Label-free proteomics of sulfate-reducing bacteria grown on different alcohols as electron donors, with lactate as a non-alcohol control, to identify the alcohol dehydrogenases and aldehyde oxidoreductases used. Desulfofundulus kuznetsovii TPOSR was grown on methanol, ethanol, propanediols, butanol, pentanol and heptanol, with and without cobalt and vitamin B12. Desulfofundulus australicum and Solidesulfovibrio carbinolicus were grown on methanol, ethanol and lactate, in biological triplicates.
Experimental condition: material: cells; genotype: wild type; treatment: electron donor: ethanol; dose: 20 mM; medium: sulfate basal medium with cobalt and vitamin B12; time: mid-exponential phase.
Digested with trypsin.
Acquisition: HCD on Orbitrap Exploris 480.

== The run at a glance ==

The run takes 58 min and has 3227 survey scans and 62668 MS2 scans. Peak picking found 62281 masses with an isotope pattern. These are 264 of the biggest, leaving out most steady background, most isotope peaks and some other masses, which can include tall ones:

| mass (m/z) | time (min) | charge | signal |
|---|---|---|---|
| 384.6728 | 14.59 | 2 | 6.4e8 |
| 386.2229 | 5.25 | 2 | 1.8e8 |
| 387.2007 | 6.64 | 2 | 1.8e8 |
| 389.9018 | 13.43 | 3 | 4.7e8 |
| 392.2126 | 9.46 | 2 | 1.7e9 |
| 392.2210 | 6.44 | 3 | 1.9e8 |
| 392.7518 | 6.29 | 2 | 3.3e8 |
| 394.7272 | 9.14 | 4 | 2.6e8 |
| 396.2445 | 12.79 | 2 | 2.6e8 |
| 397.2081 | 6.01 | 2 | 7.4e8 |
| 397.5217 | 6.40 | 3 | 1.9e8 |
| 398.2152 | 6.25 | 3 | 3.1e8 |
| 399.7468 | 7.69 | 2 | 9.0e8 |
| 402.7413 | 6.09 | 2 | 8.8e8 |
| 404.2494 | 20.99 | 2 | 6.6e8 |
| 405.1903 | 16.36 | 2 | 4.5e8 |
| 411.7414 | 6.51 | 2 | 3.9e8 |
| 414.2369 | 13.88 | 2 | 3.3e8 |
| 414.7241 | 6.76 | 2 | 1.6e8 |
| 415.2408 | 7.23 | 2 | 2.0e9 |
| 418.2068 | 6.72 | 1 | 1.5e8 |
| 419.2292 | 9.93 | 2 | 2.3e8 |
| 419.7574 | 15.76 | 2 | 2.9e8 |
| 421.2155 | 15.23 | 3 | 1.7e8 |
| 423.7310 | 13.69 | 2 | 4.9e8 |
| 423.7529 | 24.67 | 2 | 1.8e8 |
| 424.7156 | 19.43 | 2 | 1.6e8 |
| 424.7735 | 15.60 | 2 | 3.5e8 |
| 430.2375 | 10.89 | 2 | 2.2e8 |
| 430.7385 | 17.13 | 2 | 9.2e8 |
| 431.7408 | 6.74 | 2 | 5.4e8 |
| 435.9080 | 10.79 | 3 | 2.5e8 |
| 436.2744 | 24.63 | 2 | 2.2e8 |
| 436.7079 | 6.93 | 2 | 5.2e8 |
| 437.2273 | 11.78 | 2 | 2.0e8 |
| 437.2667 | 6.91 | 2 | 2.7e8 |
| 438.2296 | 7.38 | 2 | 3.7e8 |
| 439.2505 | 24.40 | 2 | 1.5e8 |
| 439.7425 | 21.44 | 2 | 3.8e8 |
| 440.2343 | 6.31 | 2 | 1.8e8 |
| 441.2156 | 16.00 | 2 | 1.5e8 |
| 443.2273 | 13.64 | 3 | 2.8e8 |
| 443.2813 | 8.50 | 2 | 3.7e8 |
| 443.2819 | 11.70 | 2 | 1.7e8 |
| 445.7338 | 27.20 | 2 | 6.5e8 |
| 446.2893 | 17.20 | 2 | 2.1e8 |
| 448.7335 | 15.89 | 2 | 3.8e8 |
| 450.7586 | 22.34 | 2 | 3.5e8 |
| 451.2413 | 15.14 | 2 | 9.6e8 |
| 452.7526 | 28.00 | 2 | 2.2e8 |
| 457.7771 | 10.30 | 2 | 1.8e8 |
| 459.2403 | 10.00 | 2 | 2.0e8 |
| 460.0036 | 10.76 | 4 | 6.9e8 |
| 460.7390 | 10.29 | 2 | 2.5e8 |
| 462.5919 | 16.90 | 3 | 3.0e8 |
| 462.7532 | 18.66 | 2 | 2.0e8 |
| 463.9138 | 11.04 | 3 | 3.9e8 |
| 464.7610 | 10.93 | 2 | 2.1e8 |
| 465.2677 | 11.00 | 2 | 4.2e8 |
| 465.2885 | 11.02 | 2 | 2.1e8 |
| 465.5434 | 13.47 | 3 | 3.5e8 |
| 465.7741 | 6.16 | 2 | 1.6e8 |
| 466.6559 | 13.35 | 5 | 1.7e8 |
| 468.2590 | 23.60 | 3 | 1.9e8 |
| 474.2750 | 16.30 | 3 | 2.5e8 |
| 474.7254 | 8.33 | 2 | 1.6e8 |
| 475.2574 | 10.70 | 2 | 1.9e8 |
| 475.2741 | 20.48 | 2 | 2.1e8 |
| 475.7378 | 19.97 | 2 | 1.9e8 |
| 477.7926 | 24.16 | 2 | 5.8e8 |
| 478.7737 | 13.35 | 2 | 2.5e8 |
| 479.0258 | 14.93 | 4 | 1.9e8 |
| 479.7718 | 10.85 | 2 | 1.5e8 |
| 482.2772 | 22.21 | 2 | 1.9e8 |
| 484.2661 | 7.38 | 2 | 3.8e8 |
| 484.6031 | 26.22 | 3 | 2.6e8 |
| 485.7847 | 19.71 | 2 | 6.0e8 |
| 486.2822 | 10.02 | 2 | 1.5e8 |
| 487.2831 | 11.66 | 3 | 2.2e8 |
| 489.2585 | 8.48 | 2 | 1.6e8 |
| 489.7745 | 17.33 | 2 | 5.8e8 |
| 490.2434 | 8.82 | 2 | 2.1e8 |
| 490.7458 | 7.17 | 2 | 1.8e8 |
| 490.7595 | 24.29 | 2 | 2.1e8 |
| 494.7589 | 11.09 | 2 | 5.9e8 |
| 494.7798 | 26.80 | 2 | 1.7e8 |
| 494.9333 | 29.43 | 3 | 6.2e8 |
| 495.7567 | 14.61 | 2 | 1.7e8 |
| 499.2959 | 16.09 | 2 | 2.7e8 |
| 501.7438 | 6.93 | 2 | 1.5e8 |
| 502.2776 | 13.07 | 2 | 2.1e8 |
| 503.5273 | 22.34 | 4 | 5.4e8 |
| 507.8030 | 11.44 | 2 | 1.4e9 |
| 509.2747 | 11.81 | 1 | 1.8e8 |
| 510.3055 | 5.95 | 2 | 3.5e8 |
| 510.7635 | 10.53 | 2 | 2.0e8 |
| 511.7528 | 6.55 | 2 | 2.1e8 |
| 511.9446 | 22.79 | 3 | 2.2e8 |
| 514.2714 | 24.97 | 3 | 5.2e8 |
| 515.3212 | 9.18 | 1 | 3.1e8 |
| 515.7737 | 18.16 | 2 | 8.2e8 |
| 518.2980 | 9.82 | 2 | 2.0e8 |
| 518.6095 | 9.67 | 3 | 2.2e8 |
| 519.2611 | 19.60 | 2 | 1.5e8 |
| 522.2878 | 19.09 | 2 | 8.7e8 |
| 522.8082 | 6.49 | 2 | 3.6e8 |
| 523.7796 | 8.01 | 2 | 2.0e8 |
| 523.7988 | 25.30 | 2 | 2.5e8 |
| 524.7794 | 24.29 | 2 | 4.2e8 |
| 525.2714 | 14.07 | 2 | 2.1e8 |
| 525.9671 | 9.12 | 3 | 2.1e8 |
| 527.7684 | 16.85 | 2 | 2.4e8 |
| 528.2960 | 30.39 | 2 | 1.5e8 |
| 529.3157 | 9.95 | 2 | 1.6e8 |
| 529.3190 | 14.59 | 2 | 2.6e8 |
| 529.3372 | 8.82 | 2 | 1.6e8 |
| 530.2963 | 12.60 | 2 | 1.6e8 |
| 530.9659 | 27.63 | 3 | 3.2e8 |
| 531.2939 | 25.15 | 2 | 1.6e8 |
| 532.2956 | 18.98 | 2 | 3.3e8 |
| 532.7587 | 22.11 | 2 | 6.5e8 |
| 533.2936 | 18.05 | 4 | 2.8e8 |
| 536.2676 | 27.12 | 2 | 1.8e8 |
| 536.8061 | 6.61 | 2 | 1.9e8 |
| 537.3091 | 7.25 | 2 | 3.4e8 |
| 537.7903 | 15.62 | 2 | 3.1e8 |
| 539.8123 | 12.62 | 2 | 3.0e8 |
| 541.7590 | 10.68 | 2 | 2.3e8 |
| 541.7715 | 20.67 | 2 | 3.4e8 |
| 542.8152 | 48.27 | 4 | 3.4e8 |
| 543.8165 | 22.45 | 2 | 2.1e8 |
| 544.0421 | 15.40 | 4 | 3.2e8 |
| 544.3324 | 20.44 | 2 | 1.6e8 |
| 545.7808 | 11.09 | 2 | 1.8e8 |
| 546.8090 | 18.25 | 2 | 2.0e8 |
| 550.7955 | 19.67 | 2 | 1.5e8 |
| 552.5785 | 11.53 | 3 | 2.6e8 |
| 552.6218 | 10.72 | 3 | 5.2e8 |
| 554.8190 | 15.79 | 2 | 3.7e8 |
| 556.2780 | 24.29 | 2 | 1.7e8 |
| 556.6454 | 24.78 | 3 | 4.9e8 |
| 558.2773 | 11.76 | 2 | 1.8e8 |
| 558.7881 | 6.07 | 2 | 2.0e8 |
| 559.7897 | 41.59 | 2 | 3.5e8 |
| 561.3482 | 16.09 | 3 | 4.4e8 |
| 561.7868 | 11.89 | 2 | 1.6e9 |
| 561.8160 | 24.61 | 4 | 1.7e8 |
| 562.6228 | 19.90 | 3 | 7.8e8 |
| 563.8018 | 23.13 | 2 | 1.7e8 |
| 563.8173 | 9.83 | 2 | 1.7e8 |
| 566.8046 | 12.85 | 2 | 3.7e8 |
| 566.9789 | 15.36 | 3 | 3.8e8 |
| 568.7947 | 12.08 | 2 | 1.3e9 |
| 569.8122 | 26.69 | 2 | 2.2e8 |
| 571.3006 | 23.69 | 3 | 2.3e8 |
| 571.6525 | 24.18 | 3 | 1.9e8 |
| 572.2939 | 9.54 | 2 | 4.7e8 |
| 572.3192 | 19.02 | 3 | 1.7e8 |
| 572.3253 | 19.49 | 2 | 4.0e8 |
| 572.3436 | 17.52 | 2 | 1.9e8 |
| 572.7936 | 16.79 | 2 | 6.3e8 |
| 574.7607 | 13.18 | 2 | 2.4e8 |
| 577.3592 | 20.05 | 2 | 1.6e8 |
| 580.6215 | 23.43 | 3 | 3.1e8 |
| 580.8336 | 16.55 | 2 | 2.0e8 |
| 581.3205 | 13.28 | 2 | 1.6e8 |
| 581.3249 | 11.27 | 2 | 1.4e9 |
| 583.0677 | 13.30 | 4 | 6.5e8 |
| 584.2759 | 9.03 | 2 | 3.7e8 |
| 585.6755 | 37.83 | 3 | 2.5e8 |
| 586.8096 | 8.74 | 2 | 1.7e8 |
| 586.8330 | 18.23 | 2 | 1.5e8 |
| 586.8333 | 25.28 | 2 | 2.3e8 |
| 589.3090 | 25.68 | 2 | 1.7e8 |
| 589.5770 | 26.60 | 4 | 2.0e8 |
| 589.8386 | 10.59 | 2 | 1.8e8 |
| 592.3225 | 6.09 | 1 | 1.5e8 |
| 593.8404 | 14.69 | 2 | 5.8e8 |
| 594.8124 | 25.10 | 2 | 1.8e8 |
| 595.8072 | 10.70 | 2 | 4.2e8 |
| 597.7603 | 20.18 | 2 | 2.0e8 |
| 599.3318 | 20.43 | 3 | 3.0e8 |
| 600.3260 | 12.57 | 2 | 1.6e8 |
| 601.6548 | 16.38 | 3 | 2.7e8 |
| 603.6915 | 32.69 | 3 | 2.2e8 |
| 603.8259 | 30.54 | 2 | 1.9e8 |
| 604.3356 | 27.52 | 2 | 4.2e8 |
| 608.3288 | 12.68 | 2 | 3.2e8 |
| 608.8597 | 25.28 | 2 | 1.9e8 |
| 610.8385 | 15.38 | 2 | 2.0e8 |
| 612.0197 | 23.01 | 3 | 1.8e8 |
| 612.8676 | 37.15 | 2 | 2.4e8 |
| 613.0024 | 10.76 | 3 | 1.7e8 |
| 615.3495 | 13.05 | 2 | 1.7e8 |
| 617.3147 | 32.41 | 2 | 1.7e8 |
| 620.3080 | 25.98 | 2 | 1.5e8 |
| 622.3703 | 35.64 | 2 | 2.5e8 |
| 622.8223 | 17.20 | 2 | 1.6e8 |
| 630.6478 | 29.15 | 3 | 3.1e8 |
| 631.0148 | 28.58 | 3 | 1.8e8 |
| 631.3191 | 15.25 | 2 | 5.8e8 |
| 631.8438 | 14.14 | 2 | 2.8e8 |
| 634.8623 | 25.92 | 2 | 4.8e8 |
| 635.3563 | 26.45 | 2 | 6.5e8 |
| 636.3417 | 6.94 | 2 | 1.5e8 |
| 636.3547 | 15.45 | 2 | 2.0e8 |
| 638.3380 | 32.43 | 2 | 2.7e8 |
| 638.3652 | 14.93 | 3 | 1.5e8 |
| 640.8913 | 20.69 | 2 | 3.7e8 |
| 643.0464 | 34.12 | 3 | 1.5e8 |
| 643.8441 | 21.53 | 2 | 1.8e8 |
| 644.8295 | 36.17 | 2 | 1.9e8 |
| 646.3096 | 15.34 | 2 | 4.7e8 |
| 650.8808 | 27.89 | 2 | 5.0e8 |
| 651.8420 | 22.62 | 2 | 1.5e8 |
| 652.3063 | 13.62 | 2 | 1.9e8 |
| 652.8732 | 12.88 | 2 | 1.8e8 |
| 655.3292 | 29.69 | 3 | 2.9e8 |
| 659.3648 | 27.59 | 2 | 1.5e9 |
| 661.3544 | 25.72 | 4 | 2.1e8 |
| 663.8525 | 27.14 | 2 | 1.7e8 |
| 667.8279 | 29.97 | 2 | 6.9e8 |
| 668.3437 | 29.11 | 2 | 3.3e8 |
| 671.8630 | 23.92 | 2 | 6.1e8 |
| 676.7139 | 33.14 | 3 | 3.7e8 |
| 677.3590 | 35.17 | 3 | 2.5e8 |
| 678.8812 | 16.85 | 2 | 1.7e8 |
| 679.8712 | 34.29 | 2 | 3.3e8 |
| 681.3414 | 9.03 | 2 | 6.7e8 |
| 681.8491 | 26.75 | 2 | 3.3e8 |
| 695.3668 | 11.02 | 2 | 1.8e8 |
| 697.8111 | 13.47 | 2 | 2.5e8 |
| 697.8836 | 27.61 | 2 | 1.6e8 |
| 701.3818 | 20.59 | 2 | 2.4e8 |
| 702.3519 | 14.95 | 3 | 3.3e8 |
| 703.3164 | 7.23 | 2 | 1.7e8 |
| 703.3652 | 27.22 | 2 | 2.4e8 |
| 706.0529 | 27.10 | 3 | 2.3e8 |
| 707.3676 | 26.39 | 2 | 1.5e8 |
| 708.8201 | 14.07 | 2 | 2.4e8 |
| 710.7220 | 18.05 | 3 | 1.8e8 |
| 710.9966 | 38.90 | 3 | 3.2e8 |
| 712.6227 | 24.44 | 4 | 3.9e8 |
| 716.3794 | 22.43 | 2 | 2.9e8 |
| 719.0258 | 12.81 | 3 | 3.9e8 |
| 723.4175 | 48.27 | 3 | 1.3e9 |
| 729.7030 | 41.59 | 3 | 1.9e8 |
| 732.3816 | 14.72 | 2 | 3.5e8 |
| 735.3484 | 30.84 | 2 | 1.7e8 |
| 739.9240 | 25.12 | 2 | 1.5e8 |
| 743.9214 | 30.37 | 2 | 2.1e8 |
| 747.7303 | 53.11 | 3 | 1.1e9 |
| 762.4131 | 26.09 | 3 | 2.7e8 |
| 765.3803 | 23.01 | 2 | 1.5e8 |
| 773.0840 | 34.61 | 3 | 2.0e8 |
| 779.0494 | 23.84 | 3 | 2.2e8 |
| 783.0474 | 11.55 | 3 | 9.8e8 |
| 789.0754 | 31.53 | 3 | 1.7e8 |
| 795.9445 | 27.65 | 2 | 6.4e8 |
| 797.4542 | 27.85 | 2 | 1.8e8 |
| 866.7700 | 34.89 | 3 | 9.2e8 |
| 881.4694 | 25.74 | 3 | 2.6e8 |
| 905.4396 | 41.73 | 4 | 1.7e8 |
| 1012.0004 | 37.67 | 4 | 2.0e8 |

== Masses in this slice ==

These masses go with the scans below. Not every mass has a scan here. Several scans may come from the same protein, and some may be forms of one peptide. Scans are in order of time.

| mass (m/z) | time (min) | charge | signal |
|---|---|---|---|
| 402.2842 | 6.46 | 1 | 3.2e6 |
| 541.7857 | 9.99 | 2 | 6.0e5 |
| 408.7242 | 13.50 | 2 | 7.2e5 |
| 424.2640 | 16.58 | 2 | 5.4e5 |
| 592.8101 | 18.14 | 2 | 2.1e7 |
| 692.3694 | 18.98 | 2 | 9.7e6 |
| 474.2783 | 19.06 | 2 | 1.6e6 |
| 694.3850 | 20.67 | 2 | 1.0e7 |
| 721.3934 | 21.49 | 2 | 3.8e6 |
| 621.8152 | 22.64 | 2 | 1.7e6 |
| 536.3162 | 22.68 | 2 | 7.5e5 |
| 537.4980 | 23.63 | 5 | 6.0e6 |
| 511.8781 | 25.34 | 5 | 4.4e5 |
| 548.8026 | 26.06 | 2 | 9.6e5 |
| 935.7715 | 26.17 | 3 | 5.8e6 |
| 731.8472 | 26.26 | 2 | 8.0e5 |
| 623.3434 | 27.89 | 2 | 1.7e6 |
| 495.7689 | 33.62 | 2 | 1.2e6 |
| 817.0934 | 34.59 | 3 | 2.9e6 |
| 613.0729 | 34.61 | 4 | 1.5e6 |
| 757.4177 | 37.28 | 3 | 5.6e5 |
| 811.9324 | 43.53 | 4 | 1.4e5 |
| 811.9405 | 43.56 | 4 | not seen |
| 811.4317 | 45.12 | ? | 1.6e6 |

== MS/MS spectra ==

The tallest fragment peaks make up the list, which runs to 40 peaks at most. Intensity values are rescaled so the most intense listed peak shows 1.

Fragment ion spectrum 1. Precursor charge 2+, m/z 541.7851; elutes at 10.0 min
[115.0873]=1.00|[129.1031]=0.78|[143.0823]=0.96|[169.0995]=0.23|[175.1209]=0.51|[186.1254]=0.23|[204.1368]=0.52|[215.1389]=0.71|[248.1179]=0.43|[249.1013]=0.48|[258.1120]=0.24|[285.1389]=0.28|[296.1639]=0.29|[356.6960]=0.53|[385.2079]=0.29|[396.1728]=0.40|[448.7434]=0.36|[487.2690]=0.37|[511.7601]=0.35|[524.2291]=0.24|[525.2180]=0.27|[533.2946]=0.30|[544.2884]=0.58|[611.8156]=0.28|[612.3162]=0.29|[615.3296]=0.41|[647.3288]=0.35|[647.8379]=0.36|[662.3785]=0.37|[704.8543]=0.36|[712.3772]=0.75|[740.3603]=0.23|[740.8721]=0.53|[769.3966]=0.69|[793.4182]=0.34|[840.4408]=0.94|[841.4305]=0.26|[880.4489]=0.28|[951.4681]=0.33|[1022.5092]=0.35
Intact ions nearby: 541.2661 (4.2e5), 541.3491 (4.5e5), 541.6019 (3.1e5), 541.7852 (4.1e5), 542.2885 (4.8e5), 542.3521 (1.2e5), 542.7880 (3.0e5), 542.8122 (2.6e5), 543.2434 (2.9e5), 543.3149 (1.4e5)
Marked peaks:
y1+: 175.12
y5+: 487.27
y6+: 544.29
y7+: 615.33
y8+: 712.38
y8++: 356.70
y9+: 769.40
y9++: 385.21
y10+: 840.44
b3-H2O+: 296.16
a2+: 215.14
Candidates, best first:
#1 EIAGPAGPSGAR (prob. 99%)
Protein: Methyltransferase FkbM domain-containing protein (C3Y92_04510, A0A4V0YQJ7, Solidesulfovibrio carbinolicus)

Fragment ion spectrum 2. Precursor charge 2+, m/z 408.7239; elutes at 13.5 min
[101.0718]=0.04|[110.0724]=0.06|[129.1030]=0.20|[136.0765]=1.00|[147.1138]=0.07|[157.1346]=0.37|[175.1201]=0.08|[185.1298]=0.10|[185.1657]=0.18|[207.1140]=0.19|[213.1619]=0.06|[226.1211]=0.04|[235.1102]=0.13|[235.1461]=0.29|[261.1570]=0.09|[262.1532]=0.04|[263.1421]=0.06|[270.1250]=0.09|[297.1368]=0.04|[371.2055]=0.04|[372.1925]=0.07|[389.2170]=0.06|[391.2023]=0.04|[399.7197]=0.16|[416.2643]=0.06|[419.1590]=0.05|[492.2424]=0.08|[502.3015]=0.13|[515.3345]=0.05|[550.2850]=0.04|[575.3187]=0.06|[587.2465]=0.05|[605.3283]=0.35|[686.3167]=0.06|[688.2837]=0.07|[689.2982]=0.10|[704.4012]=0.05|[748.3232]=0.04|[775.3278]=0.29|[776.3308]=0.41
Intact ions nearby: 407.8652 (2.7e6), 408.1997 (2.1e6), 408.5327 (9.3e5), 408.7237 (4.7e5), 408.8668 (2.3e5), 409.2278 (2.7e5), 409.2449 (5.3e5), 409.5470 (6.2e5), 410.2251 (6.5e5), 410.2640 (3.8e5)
Marked peaks: none
Candidates, best first: unknown

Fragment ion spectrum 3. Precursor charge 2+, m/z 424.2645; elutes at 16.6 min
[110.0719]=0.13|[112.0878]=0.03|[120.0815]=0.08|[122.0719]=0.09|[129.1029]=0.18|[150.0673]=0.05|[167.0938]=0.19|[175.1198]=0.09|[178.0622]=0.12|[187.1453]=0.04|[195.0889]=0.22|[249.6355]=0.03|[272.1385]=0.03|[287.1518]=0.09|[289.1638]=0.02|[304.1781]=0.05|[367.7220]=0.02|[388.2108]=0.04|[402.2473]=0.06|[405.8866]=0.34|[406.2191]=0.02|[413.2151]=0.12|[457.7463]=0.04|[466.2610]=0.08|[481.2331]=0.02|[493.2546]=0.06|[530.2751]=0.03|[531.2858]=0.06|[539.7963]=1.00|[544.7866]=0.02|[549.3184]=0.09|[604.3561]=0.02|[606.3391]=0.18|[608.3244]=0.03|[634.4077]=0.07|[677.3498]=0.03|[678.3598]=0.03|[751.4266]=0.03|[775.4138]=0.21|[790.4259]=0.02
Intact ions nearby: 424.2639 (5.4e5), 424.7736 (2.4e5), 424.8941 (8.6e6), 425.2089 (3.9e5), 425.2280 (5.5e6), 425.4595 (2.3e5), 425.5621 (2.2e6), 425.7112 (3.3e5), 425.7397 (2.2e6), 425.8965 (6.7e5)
Marked peaks:
y1+: 175.12
y2+: 289.16
y3+: 402.25
y4+: 549.32
y5+: 606.34
y6++: 367.72
y2-NH3+: 272.14
Imm-R-NH3: 112.09
Imm-F: 120.08
Candidates, best first:
#1 LKGFINR (prob. 70%)
#2 LKLGFNR (prob. 20%)

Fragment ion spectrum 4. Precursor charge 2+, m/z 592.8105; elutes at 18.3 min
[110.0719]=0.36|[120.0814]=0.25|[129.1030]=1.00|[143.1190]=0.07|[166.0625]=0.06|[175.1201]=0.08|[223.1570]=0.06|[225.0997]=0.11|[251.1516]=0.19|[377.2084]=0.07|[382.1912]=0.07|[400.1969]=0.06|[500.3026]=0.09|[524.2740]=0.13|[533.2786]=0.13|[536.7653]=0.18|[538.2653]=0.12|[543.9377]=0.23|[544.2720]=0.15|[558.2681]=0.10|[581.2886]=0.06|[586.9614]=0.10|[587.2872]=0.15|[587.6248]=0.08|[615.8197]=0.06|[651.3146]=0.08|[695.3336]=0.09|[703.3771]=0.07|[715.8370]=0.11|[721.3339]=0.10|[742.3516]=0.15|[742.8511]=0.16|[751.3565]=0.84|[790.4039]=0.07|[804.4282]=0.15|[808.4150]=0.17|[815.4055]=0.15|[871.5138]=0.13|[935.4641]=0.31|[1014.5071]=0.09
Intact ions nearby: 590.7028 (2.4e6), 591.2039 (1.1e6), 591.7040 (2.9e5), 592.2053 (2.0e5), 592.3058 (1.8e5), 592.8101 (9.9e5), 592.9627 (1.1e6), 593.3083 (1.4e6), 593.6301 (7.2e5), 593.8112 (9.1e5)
Marked peaks:
y1+: 175.12
y4+: 558.27
y9+: 1014.51
a2+: 143.12
Candidates, best first:
#1 AVATGNIGYYR (prob. 90%)
Protein: Methyltransferase FkbM domain-containing protein (C3Y92_04510, A0A4V0YQJ7, Solidesulfovibrio carbinolicus)

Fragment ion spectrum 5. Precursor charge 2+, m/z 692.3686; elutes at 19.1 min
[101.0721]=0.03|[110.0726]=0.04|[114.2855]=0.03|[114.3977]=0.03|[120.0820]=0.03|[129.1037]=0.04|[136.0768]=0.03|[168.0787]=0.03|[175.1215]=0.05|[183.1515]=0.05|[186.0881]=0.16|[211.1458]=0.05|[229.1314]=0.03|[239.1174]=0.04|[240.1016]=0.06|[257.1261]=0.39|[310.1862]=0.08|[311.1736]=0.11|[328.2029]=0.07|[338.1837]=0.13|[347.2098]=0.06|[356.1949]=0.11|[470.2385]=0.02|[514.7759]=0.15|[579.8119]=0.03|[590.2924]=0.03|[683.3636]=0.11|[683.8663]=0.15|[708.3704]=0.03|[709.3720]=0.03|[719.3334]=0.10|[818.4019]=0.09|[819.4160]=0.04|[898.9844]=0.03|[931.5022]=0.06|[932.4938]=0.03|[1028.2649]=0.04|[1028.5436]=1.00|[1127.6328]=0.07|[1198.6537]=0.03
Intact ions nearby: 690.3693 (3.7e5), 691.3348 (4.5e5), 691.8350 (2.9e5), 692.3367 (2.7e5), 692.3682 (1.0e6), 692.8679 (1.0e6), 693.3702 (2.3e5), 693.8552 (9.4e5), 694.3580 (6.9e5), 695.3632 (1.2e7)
Marked peaks:
y1+: 175.12
y3+: 347.21
y5+: 590.29
y6+: 719.33
y7+: 818.40
y8+: 931.50
y9+: 1028.54
y9++: 514.78
y11+: 1198.65
b2+: 186.09
b3+: 257.13
b4+: 356.19
b2-H2O+: 168.08
b3-H2O+: 239.12
b3-NH3+: 240.10
b4-H2O+: 338.18
a1+: 101.07
a3+: 229.13
a4+: 328.20
prec-H2O++: 683.36
prec-NH3++: 683.87
internal PL-CO: 183.15
internal PL: 211.15
Candidates, best first:
#1 QGAVPLVEQDATR (prob. 99%)
Protein: Methionyl-tRNA formyltransferase (fmt, A0A4P6HL01, Solidesulfovibrio carbinolicus)

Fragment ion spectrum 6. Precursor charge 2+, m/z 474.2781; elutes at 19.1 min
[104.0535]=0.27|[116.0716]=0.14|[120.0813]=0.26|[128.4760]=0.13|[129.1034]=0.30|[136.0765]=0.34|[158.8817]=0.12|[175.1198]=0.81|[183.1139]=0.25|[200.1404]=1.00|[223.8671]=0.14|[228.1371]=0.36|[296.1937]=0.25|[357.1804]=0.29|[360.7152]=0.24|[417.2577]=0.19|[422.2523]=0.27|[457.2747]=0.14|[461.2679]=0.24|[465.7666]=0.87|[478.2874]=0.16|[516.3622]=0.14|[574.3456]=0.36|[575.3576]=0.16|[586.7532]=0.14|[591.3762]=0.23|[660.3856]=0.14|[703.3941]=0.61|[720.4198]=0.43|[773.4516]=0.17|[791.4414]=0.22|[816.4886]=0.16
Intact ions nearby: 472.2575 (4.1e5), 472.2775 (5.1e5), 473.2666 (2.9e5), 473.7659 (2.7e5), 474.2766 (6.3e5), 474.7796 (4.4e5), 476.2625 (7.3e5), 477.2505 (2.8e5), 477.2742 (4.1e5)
Marked peaks:
y1+: 175.12
y3+: 478.29
y4+: 591.38
y4++: 296.19
y5+: 720.42
y5++: 360.72
y6++: 417.26
b2+: 228.14
b3+: 357.18
b6+: 773.45
y3-NH3+: 461.27
y4-NH3+: 574.35
y5-NH3+: 703.39
y6-NH3+: 816.49
a2+: 200.14
prec-NH3++: 465.77
Imm-F: 120.08
Candidates, best first:
#1 NLEIFRR (prob. 85%)
Protein: DNA mismatch repair protein MutS (mutS, A0A4P6HQQ4, Solidesulfovibrio carbinolicus)

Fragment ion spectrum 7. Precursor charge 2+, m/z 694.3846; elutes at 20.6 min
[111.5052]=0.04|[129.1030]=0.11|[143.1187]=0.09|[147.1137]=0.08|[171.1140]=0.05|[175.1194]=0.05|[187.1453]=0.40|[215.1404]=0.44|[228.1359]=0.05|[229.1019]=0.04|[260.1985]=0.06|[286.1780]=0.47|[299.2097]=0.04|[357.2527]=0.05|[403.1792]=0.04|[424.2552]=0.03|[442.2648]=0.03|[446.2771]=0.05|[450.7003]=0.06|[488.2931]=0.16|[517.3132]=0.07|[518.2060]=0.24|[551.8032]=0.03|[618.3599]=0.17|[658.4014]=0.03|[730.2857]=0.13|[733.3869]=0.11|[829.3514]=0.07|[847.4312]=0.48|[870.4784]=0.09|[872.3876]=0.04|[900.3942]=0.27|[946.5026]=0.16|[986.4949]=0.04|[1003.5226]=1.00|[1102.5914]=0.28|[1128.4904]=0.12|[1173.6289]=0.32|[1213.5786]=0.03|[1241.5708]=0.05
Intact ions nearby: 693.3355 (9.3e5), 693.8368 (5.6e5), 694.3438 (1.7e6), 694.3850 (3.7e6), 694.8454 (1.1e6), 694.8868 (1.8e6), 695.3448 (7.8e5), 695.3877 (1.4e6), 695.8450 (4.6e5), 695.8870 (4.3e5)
Marked peaks:
y1+: 175.12
y4+: 446.28
y5+: 517.31
y6+: 618.36
y7+: 733.39
y8+: 847.43
y9+: 946.50
y10+: 1003.52
y11+: 1102.59
y11++: 551.80
y12+: 1173.63
b2+: 215.14
b3+: 286.18
b5+: 442.26
y10-NH3+: 986.49
b5-H2O+: 424.26
a2+: 187.15
internal AV-CO: 143.12
internal AV: 171.11
internal AVG: 228.14
Candidates, best first:
#1 TLAVGVNDTAGTIR (prob. 99%)
Protein: Methionyl-tRNA formyltransferase (fmt, A0A4P6HL01, Solidesulfovibrio carbinolicus)
Likely also present: RMDDPDVAPMLK (2+, m/z 694.34): y1+ 147.11, y2+ 260.20, b3+ 403.18, y4+ 488.29, b4+ 518.21, y6+ 658.40, b6+ 730.29, b7+ 829.35, y8+ 870.48, b8+ 900.39, b10+ 1128.49, b11+ 1241.57

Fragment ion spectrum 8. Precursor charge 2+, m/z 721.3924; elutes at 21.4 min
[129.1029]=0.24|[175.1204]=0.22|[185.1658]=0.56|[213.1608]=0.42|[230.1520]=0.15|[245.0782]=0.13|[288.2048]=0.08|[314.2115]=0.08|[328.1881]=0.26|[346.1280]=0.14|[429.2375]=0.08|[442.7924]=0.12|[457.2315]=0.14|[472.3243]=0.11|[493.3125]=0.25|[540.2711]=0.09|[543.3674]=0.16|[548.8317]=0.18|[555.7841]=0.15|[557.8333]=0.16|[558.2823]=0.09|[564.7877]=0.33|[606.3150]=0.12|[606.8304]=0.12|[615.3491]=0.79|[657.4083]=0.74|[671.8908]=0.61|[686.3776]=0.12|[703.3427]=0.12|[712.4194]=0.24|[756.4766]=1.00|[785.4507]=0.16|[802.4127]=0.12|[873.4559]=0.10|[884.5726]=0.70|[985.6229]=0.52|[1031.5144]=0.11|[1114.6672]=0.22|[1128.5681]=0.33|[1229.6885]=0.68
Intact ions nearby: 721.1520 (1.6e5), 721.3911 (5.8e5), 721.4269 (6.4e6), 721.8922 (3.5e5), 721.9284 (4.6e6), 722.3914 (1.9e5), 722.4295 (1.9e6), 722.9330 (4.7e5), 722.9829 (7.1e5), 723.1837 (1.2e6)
Marked peaks:
y1+: 175.12
y2+: 288.20
y6+: 703.34
y7+: 802.41
y8+: 873.46
y10+: 1031.51
y11+: 1128.57
y11++: 564.79
b2+: 213.16
b3+: 314.21
y11-H2O++: 555.78
y12-H2O++: 606.32
a2+: 185.17
Candidates, best first:
#1 VLTPGTAVEDGNLR (prob. 99%)
Protein: DNA mismatch repair protein MutS (mutS, A0A4P6HQQ4, Solidesulfovibrio carbinolicus)
Likely also present: VLDETKVNAALIR (2+, m/z 721.43): b3+ 328.19, b4+ 457.23, y4+ 472.32, y5+ 543.37, b5+ 558.28, y6+ 657.41, b6+ 686.38, y7+ 756.48, b7+ 785.45, y8+ 884.57, y9+ 985.62, y10+ 1114.67, y11+ 1229.69

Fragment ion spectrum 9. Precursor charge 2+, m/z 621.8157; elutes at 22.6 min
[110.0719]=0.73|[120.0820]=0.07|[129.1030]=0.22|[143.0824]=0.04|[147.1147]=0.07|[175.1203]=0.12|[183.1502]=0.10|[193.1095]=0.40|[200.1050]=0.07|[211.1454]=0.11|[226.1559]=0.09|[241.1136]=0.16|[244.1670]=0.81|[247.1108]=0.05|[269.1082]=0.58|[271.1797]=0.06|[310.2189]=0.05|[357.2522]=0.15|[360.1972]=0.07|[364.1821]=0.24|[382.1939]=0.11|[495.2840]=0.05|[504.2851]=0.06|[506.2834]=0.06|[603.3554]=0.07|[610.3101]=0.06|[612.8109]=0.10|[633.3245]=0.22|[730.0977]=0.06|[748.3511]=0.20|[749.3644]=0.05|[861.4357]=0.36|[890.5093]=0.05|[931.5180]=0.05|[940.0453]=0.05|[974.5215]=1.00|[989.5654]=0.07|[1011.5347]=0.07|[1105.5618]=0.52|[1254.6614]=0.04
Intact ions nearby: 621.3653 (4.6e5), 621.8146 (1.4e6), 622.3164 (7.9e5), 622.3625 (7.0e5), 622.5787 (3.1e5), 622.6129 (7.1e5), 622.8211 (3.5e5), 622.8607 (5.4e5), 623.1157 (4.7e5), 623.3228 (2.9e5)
Marked peaks:
y1+: 175.12
y4+: 504.29
y5+: 633.32
y6+: 748.35
y7+: 861.44
y8+: 974.52
y9+: 1105.56
b2+: 269.11
b3+: 382.19
b4+: 495.28
b5+: 610.31
b3-H2O+: 364.18
a2+: 241.11
prec-H2O++: 612.81
Imm-H: 110.07
Candidates, best first:
#1 HMLLDEVTER (prob. 99%)
Protein: DNA mismatch repair protein MutS (mutS, A0A4P6HQQ4, Solidesulfovibrio carbinolicus)

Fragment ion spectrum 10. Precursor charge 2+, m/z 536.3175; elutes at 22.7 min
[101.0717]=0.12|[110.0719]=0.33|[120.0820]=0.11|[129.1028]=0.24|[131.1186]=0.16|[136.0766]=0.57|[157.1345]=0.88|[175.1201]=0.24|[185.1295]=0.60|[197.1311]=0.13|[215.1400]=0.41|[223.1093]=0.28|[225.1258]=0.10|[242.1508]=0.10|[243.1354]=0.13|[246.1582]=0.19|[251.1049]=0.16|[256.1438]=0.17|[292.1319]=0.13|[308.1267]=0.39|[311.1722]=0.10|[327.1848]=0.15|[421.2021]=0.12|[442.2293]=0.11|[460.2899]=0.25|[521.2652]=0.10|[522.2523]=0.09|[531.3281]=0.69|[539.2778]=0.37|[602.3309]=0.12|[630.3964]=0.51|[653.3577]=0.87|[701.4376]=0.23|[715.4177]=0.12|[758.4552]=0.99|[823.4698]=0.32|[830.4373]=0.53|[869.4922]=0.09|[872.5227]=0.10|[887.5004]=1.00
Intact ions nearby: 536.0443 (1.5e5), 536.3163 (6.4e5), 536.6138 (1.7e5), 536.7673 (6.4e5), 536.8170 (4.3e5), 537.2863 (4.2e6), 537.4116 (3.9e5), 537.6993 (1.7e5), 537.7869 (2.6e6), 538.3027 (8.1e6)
Marked peaks:
y1+: 175.12
y2+: 246.16
y4+: 460.29
y5+: 531.33
y6+: 630.40
y7+: 701.44
y8+: 758.46
y9+: 887.50
b2+: 185.13
b5+: 442.23
y9-H2O+: 869.49
a2+: 157.13
internal TL-H2O: 197.13
internal TL: 215.14
internal LE-H2O: 225.13
internal AVA: 242.15
internal LE: 243.14
Candidates, best first:
#1 ALEGAVATLAR (prob. 99%)
Protein: Methyltransferase FkbM domain-containing protein (C3Y92_04510, A0A4V0YQJ7, Solidesulfovibrio carbinolicus)

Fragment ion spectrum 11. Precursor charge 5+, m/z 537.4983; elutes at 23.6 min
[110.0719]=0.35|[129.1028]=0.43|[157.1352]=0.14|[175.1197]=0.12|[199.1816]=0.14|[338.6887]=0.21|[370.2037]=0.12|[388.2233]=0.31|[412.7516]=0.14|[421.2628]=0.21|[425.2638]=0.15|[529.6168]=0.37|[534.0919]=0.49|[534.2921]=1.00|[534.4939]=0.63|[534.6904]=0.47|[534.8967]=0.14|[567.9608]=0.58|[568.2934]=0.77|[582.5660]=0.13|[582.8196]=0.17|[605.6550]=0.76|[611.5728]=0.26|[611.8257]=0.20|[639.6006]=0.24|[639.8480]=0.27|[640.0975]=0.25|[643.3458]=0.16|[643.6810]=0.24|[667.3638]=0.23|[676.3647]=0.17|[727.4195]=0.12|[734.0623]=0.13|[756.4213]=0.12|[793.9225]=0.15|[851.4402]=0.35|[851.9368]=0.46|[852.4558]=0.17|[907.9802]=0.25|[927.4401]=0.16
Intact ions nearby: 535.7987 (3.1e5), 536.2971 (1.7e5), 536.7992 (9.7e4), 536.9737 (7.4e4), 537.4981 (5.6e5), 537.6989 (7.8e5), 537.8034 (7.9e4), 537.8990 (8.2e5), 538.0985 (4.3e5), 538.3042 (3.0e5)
Marked peaks:
y1+: 175.12
y3+: 425.26
y5+: 676.36
y5++: 338.69
y6++: 388.22
y13++: 793.92
y13+++: 529.62
y14++: 851.44
y14+++: 567.96
y15++: 907.98
y15+++: 605.66
y16+++: 643.35
y22+++: 852.46
b7+: 756.42
b7-NH3++: 370.20
prec-NH3^5: 534.09
Imm-H: 110.07
prec-NH3^5 iso1: 534.29
prec-NH3^5 iso2: 534.49
prec-NH3^5 iso3: 534.69
y14+++ iso1: 568.29
y16+++ iso1: 643.68
y14++ iso1: 851.94
Candidates, best first:
#1 KIDKAEALIDWTRPAAEVHNHIR (prob. 90%)
Protein: Methionyl-tRNA formyltransferase (fmt, A0A4P6HL01, Solidesulfovibrio carbinolicus)

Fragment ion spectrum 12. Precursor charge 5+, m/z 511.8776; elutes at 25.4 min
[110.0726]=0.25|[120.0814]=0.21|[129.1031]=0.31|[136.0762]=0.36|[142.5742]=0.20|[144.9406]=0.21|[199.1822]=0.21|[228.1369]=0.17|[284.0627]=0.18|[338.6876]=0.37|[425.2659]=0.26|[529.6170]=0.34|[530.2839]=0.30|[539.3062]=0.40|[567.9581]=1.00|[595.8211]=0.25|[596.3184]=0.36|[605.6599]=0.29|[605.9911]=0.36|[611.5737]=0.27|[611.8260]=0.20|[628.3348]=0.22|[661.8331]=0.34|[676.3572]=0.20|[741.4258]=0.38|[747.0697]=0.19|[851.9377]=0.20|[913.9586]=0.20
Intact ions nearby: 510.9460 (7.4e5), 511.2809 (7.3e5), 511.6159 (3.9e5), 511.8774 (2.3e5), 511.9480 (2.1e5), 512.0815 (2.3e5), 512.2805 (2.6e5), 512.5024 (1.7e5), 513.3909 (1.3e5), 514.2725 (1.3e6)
Against scan 11, this peptide measures about 128.10 Da lighter. Shared peaks include that scan's y3+, y5+, y5++, y13+++, y14+++ and y15+++.
Marked peaks:
y3+: 425.27
y4+: 539.31
y5+: 676.36
y5++: 338.69
y13+++: 529.62
y14+++: 567.96
y15+++: 605.66
b6+: 628.33
b7+: 741.43
Imm-H: 110.07
y15+++ iso1: 605.99
Candidates, best first:
#1 IDKAEALIDWTRPAAEVHNHIR (prob. 90%)
Protein: Methionyl-tRNA formyltransferase (fmt, A0A4P6HL01, Solidesulfovibrio carbinolicus)

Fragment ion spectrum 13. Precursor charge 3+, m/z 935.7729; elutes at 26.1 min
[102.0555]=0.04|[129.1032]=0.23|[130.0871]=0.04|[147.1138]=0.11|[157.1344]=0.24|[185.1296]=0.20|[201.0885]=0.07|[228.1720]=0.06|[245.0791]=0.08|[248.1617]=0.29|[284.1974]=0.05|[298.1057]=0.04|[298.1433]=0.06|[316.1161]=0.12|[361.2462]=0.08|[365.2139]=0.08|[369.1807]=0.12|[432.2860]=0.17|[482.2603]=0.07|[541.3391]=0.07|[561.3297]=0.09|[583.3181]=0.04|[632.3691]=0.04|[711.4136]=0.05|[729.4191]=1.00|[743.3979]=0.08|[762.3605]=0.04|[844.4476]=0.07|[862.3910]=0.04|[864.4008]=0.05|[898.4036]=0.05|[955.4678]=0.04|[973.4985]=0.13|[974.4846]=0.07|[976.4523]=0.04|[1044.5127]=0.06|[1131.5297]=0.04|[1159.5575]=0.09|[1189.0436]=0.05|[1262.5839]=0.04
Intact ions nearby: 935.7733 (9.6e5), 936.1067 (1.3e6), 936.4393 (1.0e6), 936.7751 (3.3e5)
Marked peaks: none
Candidates, best first: no peptide assigned

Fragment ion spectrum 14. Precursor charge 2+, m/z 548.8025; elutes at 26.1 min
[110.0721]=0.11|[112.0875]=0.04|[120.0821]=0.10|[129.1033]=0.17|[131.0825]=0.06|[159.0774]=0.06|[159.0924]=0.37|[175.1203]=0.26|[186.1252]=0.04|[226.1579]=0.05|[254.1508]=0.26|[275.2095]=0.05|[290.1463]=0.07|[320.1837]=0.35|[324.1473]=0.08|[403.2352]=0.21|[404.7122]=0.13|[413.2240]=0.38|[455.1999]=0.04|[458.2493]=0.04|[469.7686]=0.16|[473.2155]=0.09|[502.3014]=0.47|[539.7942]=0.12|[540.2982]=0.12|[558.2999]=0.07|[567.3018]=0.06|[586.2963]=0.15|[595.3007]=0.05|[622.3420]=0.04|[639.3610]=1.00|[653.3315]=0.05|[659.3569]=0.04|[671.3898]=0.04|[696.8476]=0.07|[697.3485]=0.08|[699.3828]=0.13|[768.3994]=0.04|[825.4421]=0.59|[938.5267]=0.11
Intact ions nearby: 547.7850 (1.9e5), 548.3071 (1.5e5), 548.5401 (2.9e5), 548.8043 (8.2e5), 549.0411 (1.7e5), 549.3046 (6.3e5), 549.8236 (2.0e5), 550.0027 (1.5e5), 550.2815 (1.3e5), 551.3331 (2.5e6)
Marked peaks:
y1+: 175.12
y2+: 290.15
y3+: 403.24
y4+: 502.30
y5+: 639.36
y5++: 320.18
y6+: 825.44
y6++: 413.22
y7+: 938.53
y7++: 469.77
b2+: 159.08
b5+: 595.30
y6-NH3++: 404.71
b3-H2O+: 254.15
a2+: 131.08
prec-H2O++: 539.79
internal WH: 324.15
Imm-H: 110.07
Imm-R-NH3: 112.09
Imm-W: 159.09
prec-H2O++ iso1: 540.30
Candidates, best first:
#1 GTLWHVLDR (prob. 99%)
Protein: DNA mismatch repair protein MutS (mutS, A0A4P6HQQ4, Solidesulfovibrio carbinolicus)

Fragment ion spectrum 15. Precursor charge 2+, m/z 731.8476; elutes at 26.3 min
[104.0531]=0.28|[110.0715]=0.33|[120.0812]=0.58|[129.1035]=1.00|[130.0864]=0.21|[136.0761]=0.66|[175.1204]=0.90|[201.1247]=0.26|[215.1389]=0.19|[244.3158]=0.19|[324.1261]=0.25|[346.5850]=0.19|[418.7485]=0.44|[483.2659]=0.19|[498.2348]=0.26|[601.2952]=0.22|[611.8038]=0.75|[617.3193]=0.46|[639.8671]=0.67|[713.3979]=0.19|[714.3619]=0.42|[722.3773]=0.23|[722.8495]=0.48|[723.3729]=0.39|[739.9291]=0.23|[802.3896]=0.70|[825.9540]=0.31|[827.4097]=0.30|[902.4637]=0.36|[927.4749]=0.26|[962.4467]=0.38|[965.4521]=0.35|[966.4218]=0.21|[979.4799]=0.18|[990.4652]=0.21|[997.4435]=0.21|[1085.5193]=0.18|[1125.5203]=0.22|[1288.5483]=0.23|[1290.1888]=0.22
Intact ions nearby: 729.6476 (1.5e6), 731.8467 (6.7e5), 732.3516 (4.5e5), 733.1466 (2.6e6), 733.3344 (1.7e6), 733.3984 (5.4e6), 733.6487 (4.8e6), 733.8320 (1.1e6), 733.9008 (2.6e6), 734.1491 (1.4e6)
Marked peaks: none
Candidates, best first: unidentified

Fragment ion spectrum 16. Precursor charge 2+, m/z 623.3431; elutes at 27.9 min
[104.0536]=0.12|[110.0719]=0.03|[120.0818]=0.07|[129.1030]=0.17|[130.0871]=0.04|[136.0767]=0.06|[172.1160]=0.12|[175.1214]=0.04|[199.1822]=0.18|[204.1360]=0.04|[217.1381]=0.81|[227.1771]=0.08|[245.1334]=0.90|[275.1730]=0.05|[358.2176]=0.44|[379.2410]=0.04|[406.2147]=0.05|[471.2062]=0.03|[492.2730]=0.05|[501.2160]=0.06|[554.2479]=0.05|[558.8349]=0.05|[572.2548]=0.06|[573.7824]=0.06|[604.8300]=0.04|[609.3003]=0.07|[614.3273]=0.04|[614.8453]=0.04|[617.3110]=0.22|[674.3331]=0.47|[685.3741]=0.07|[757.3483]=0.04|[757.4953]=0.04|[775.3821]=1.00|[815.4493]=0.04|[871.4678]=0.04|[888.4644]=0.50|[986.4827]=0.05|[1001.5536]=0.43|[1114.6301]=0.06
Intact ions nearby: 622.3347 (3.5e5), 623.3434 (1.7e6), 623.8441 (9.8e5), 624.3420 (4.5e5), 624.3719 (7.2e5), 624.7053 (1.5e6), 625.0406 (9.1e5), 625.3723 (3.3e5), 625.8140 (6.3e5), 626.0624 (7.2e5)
Marked peaks:
y2+: 204.14
y3+: 275.17
y4+: 406.21
y6+: 617.31
y7+: 674.33
y8+: 775.38
y9+: 888.46
y10+: 1001.55
y11+: 1114.63
b2+: 245.13
b3+: 358.22
y1-H2O+: 129.10
y1-NH3+: 130.09
y10-H2O++: 492.27
a2+: 217.14
internal LL-CO: 199.18
internal LL: 227.18
internal PNMAG: 471.21
Imm-M: 104.05
Candidates, best first:
#1 MLLITGPNMAGK (prob. 99%)
Protein: DNA mismatch repair protein MutS (mutS, A0A4P6HQQ4, Solidesulfovibrio carbinolicus)

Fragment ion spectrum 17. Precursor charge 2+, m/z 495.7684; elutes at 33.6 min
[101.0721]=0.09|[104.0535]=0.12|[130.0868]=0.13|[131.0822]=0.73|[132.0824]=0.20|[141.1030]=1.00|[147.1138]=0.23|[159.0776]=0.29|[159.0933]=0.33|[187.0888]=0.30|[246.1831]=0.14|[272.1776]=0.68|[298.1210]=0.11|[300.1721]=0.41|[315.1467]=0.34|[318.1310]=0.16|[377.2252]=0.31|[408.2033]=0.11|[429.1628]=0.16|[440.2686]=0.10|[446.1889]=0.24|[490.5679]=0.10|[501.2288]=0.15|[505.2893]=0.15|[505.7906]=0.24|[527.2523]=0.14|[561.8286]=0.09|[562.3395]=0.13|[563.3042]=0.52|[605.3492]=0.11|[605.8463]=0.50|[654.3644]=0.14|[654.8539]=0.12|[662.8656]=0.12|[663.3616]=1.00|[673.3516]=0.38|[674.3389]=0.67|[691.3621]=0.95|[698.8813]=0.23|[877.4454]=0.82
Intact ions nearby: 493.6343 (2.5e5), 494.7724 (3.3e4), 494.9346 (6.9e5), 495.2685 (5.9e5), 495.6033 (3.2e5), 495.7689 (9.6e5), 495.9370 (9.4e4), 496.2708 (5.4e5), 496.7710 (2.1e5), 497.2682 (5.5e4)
Marked peaks:
y1+: 147.11
y2+: 246.18
y3+: 377.23
y4+: 563.30
y5+: 691.36
y6+: 877.45
b2+: 300.17
y1-NH3+: 130.09
y5-NH3+: 674.34
a2+: 272.18
internal WQ: 315.15
internal WM: 318.13
internal QWM: 446.19
internal WQW: 501.23
Imm-Q: 101.07
Imm-M: 104.05
Imm-W: 159.09
Candidates, best first:
#1 LWQWMVK (prob. 99%)
Protein: DNA mismatch repair protein MutS (mutS, A0A4P6HQQ4, Solidesulfovibrio carbinolicus)

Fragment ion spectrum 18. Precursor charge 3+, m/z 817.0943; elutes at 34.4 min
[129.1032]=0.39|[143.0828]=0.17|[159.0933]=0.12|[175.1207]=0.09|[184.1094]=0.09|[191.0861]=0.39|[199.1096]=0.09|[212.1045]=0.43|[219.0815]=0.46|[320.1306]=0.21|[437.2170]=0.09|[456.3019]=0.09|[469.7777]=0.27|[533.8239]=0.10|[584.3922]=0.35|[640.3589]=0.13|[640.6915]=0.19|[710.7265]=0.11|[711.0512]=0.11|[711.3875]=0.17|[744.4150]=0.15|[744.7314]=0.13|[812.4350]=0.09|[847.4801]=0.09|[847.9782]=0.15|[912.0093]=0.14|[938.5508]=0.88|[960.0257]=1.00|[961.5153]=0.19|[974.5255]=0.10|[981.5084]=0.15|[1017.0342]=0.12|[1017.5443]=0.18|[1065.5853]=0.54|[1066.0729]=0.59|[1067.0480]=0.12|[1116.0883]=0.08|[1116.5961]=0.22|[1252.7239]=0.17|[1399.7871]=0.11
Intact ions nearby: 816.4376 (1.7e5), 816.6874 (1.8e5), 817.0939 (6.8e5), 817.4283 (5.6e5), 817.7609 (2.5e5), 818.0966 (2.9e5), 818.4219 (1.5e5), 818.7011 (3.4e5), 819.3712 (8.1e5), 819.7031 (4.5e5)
Marked peaks:
y1+: 175.12
y4+: 456.30
y5+: 584.39
y9+: 938.55
y9++: 469.78
y10++: 533.82
y11+: 1252.72
y12+: 1399.79
y14++: 847.48
y17++: 960.03
y18++: 1017.03
y19++: 1065.59
y20++: 1116.09
b2+: 219.08
b3+: 320.13
a2+: 191.09
internal AA: 143.08
internal PN-CO: 184.11
internal TP: 199.11
internal PN: 212.10
internal PNPGA: 437.22
Imm-W: 159.09
y14++ iso1: 847.98
y18++ iso1: 1017.54
y20++ iso1: 1116.60
Candidates, best first:
#1 SMTPNPGAFFFWKPAADKPALR (prob. 99%)
Protein: Methionyl-tRNA formyltransferase (fmt, A0A4P6HL01, Solidesulfovibrio carbinolicus)

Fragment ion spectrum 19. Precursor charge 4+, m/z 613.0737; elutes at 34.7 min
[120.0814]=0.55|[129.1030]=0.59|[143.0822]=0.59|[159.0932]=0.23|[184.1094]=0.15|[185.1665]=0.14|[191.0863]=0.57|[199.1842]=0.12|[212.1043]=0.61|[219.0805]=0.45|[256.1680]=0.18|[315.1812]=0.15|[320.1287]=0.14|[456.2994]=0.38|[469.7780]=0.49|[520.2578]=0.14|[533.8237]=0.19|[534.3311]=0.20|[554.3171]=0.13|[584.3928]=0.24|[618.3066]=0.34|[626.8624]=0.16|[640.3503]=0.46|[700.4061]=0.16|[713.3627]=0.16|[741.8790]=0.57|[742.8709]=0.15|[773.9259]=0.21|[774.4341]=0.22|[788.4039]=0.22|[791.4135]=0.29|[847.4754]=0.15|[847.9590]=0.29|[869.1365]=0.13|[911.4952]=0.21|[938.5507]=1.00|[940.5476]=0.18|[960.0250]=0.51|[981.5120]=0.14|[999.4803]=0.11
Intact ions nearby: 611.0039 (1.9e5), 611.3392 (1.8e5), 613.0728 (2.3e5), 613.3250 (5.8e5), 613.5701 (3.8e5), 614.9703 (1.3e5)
The same neutral mass as scan 18, in a different charge state and at about the same time. The peaks in common include scan 18's b3+, y4+, y5+, y9+, y9++, y10++, y14++ and y17++.
Marked peaks:
y4+: 456.30
y5+: 584.39
y9+: 938.55
y9++: 469.78
y10++: 533.82
y11++: 626.86
y12++: 700.41
y13++: 773.93
y14++: 847.48
y16++: 911.50
y17++: 960.03
y17+++: 640.35
b2+: 219.08
b3+: 320.13
a2+: 191.09
internal AA: 143.08
internal PN-CO: 184.11
internal PN: 212.10
internal WK: 315.18
internal PGAFF: 520.26
Imm-F: 120.08
Imm-W: 159.09
y13++ iso1: 774.43
Candidates, best first:
#1 SMTPNPGAFFFWKPAADKPALR (prob. 99%)
Protein: Methionyl-tRNA formyltransferase (fmt, A0A4P6HL01, Solidesulfovibrio carbinolicus)

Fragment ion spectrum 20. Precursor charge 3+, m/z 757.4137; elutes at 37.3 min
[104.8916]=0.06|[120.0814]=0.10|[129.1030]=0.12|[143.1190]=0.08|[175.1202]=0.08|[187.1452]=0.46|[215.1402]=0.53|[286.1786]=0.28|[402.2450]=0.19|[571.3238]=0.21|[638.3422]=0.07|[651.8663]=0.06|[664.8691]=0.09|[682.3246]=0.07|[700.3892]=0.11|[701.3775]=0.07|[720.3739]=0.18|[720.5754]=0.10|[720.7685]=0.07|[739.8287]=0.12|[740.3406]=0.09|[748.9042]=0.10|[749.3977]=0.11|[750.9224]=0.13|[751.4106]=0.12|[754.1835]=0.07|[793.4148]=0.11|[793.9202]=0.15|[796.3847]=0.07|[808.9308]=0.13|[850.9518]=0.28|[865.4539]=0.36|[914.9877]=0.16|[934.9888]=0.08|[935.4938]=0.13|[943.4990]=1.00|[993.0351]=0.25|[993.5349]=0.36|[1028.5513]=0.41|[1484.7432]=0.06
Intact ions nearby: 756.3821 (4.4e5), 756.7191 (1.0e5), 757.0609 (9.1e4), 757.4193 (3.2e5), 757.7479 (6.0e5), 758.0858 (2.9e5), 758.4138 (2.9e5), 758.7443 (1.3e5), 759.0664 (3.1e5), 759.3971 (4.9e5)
Against scan 7, the neutral mass is about 882.46 Da heavier. Shared peaks include that scan's b2+, b3+ and y1+. Shifted by that mass, divided by the ion's charge: scan 7's y11++ to 993.04 (y20++ here).
Marked peaks:
y1+: 175.12
y4+: 402.25
y13++: 664.87
y14++: 700.39
y15++: 750.92
y17++: 865.45
y18++: 914.99
y19++: 943.50
y20++: 993.04
y21++: 1028.55
b2+: 215.14
b3+: 286.18
b19++: 934.99
a2+: 187.15
prec-H2O+++: 751.41
b19++ iso1: 935.49
y20++ iso1: 993.53
Candidates, best first:
#1 TLAVGVNDTAGTIRAELADLGGR (prob. 90%)
Protein: Methionyl-tRNA formyltransferase (fmt, A0A4P6HL01, Solidesulfovibrio carbinolicus)

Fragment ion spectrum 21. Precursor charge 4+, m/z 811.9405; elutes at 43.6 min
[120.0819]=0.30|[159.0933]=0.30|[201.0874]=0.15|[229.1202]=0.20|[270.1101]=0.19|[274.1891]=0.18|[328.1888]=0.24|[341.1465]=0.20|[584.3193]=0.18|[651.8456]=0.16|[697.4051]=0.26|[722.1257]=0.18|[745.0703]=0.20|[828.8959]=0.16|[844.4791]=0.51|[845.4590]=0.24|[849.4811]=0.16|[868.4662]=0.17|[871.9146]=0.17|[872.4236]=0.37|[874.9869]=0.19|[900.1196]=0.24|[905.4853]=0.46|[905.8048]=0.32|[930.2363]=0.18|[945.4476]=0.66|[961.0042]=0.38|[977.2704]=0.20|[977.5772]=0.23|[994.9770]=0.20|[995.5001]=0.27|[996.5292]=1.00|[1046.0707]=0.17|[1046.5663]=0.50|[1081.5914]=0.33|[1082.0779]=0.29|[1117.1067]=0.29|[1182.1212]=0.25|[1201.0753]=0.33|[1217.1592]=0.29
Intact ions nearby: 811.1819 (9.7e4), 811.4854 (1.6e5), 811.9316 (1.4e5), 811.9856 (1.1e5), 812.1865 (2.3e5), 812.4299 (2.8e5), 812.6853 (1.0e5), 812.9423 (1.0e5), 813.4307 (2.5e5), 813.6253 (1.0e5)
Marked peaks:
y15++: 874.99
y17++: 961.00
y18++: 996.53
y19++: 1046.07
y20++: 1081.59
y21++: 1117.11
y21+++: 745.07
y23++: 1217.16
y25+++: 868.47
b2+: 229.12
b3+: 328.19
b9-NH3+: 995.50
Imm-W: 159.09
Candidates, best first:
#1 LDVWQGLAEAAVAGDWTRPELHAGQAITIR (prob. 90%)
Protein: DNA mismatch repair protein MutS (mutS, A0A4P6HQQ4, Solidesulfovibrio carbinolicus)

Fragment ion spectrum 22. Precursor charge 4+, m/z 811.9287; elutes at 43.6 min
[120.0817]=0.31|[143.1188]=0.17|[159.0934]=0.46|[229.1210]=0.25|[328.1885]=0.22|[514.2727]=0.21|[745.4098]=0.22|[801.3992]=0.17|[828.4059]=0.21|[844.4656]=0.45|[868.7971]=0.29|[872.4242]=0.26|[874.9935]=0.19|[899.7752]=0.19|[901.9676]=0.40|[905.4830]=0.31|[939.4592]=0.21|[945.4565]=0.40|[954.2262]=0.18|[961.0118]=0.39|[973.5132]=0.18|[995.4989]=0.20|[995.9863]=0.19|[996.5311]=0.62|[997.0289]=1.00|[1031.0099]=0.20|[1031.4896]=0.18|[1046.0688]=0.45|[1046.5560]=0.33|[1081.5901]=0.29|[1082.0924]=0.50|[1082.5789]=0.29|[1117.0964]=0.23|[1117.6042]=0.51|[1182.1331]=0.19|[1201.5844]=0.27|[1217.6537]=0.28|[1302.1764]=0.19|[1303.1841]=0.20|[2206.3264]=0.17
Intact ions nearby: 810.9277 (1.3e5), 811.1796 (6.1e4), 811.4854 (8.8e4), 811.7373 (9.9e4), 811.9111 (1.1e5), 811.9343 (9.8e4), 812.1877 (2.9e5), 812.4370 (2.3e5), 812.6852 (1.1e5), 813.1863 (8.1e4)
Same precursor as scan 21 and at about the same time. The peaks in common include scan 21's b2+, b3+, y15++, y17++, y18++, y19++, y20++ and y21++.
Marked peaks:
y15++: 874.99
y17++: 961.01
y18++: 996.53
y19++: 1046.07
y20++: 1081.59
y21++: 1117.10
y25++: 1302.18
b2+: 229.12
b3+: 328.19
b4+: 514.27
b9-NH3+: 995.50
Imm-W: 159.09
y18++ iso1: 997.03
y20++ iso1: 1082.09
y21++ iso1: 1117.60
Candidates, best first:
#1 LDVWQGLAEAAVAGDWTRPELHAGQAITIR (prob. 90%)
Protein: DNA mismatch repair protein MutS (mutS, A0A4P6HQQ4, Solidesulfovibrio carbinolicus)

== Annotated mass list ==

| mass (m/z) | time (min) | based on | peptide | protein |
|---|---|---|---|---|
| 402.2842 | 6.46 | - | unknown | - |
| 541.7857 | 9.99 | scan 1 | EIAGPAGPSGAR | Methyltransferase FkbM domain-containing protein (A0A4V0YQJ7) |
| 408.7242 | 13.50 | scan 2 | unknown | - |
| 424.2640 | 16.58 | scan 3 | LKGFINR (uncertain) | - |
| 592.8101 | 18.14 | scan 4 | AVATGNIGYYR | Methyltransferase FkbM domain-containing protein (A0A4V0YQJ7) |
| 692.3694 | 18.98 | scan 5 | QGAVPLVEQDATR | fmt |
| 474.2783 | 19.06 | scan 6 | NLEIFRR | mutS |
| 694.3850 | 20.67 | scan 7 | TLAVGVNDTAGTIR | fmt |
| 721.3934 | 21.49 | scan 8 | VLTPGTAVEDGNLR | mutS |
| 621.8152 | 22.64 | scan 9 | HMLLDEVTER | mutS |
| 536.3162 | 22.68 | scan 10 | ALEGAVATLAR | Methyltransferase FkbM domain-containing protein (A0A4V0YQJ7) |
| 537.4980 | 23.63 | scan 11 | KIDKAEALIDWTRPAAEVHNHIR | fmt |
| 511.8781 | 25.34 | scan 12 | IDKAEALIDWTRPAAEVHNHIR | fmt |
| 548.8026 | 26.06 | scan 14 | GTLWHVLDR | mutS |
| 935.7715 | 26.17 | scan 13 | unknown | - |
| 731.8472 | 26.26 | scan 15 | unknown | - |
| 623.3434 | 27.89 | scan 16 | MLLITGPNMAGK | mutS |
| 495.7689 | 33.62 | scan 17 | LWQWMVK | mutS |
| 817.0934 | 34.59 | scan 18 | SMTPNPGAFFFWKPAADKPALR | fmt |
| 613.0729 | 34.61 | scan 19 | SMTPNPGAFFFWKPAADKPALR | fmt |
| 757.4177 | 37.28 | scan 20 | TLAVGVNDTAGTIRAELADLGGR | fmt |
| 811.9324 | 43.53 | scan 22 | LDVWQGLAEAAVAGDWTRPELHAGQAITIR | mutS |
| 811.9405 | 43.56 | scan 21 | LDVWQGLAEAAVAGDWTRPELHAGQAITIR | mutS |
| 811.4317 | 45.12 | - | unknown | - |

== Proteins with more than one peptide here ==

- Scans 1, 4 and 10: 3 peptides of Methyltransferase FkbM domain-containing protein (C3Y92_04510, A0A4V0YQJ7, Solidesulfovibrio carbinolicus). These scans cover residues 64-75, 168-178 and 316-326 of its 377 residues.
- Scans 5, 7, 11, 12, 18, 19 and 20: 6 peptides of Methionyl-tRNA formyltransferase (fmt, A0A4P6HL01, Solidesulfovibrio carbinolicus). These scans cover residues 148-170, 181-193 and 199-243 of its 320 residues.
- Scans 6, 8, 9, 14, 16, 17, 21 and 22: 7 peptides of DNA mismatch repair protein MutS (mutS, A0A4P6HQQ4, Solidesulfovibrio carbinolicus). These scans cover residues 112-125, 167-173, 269-285, 293-301, 559-588 and 617-628 of its 887 residues.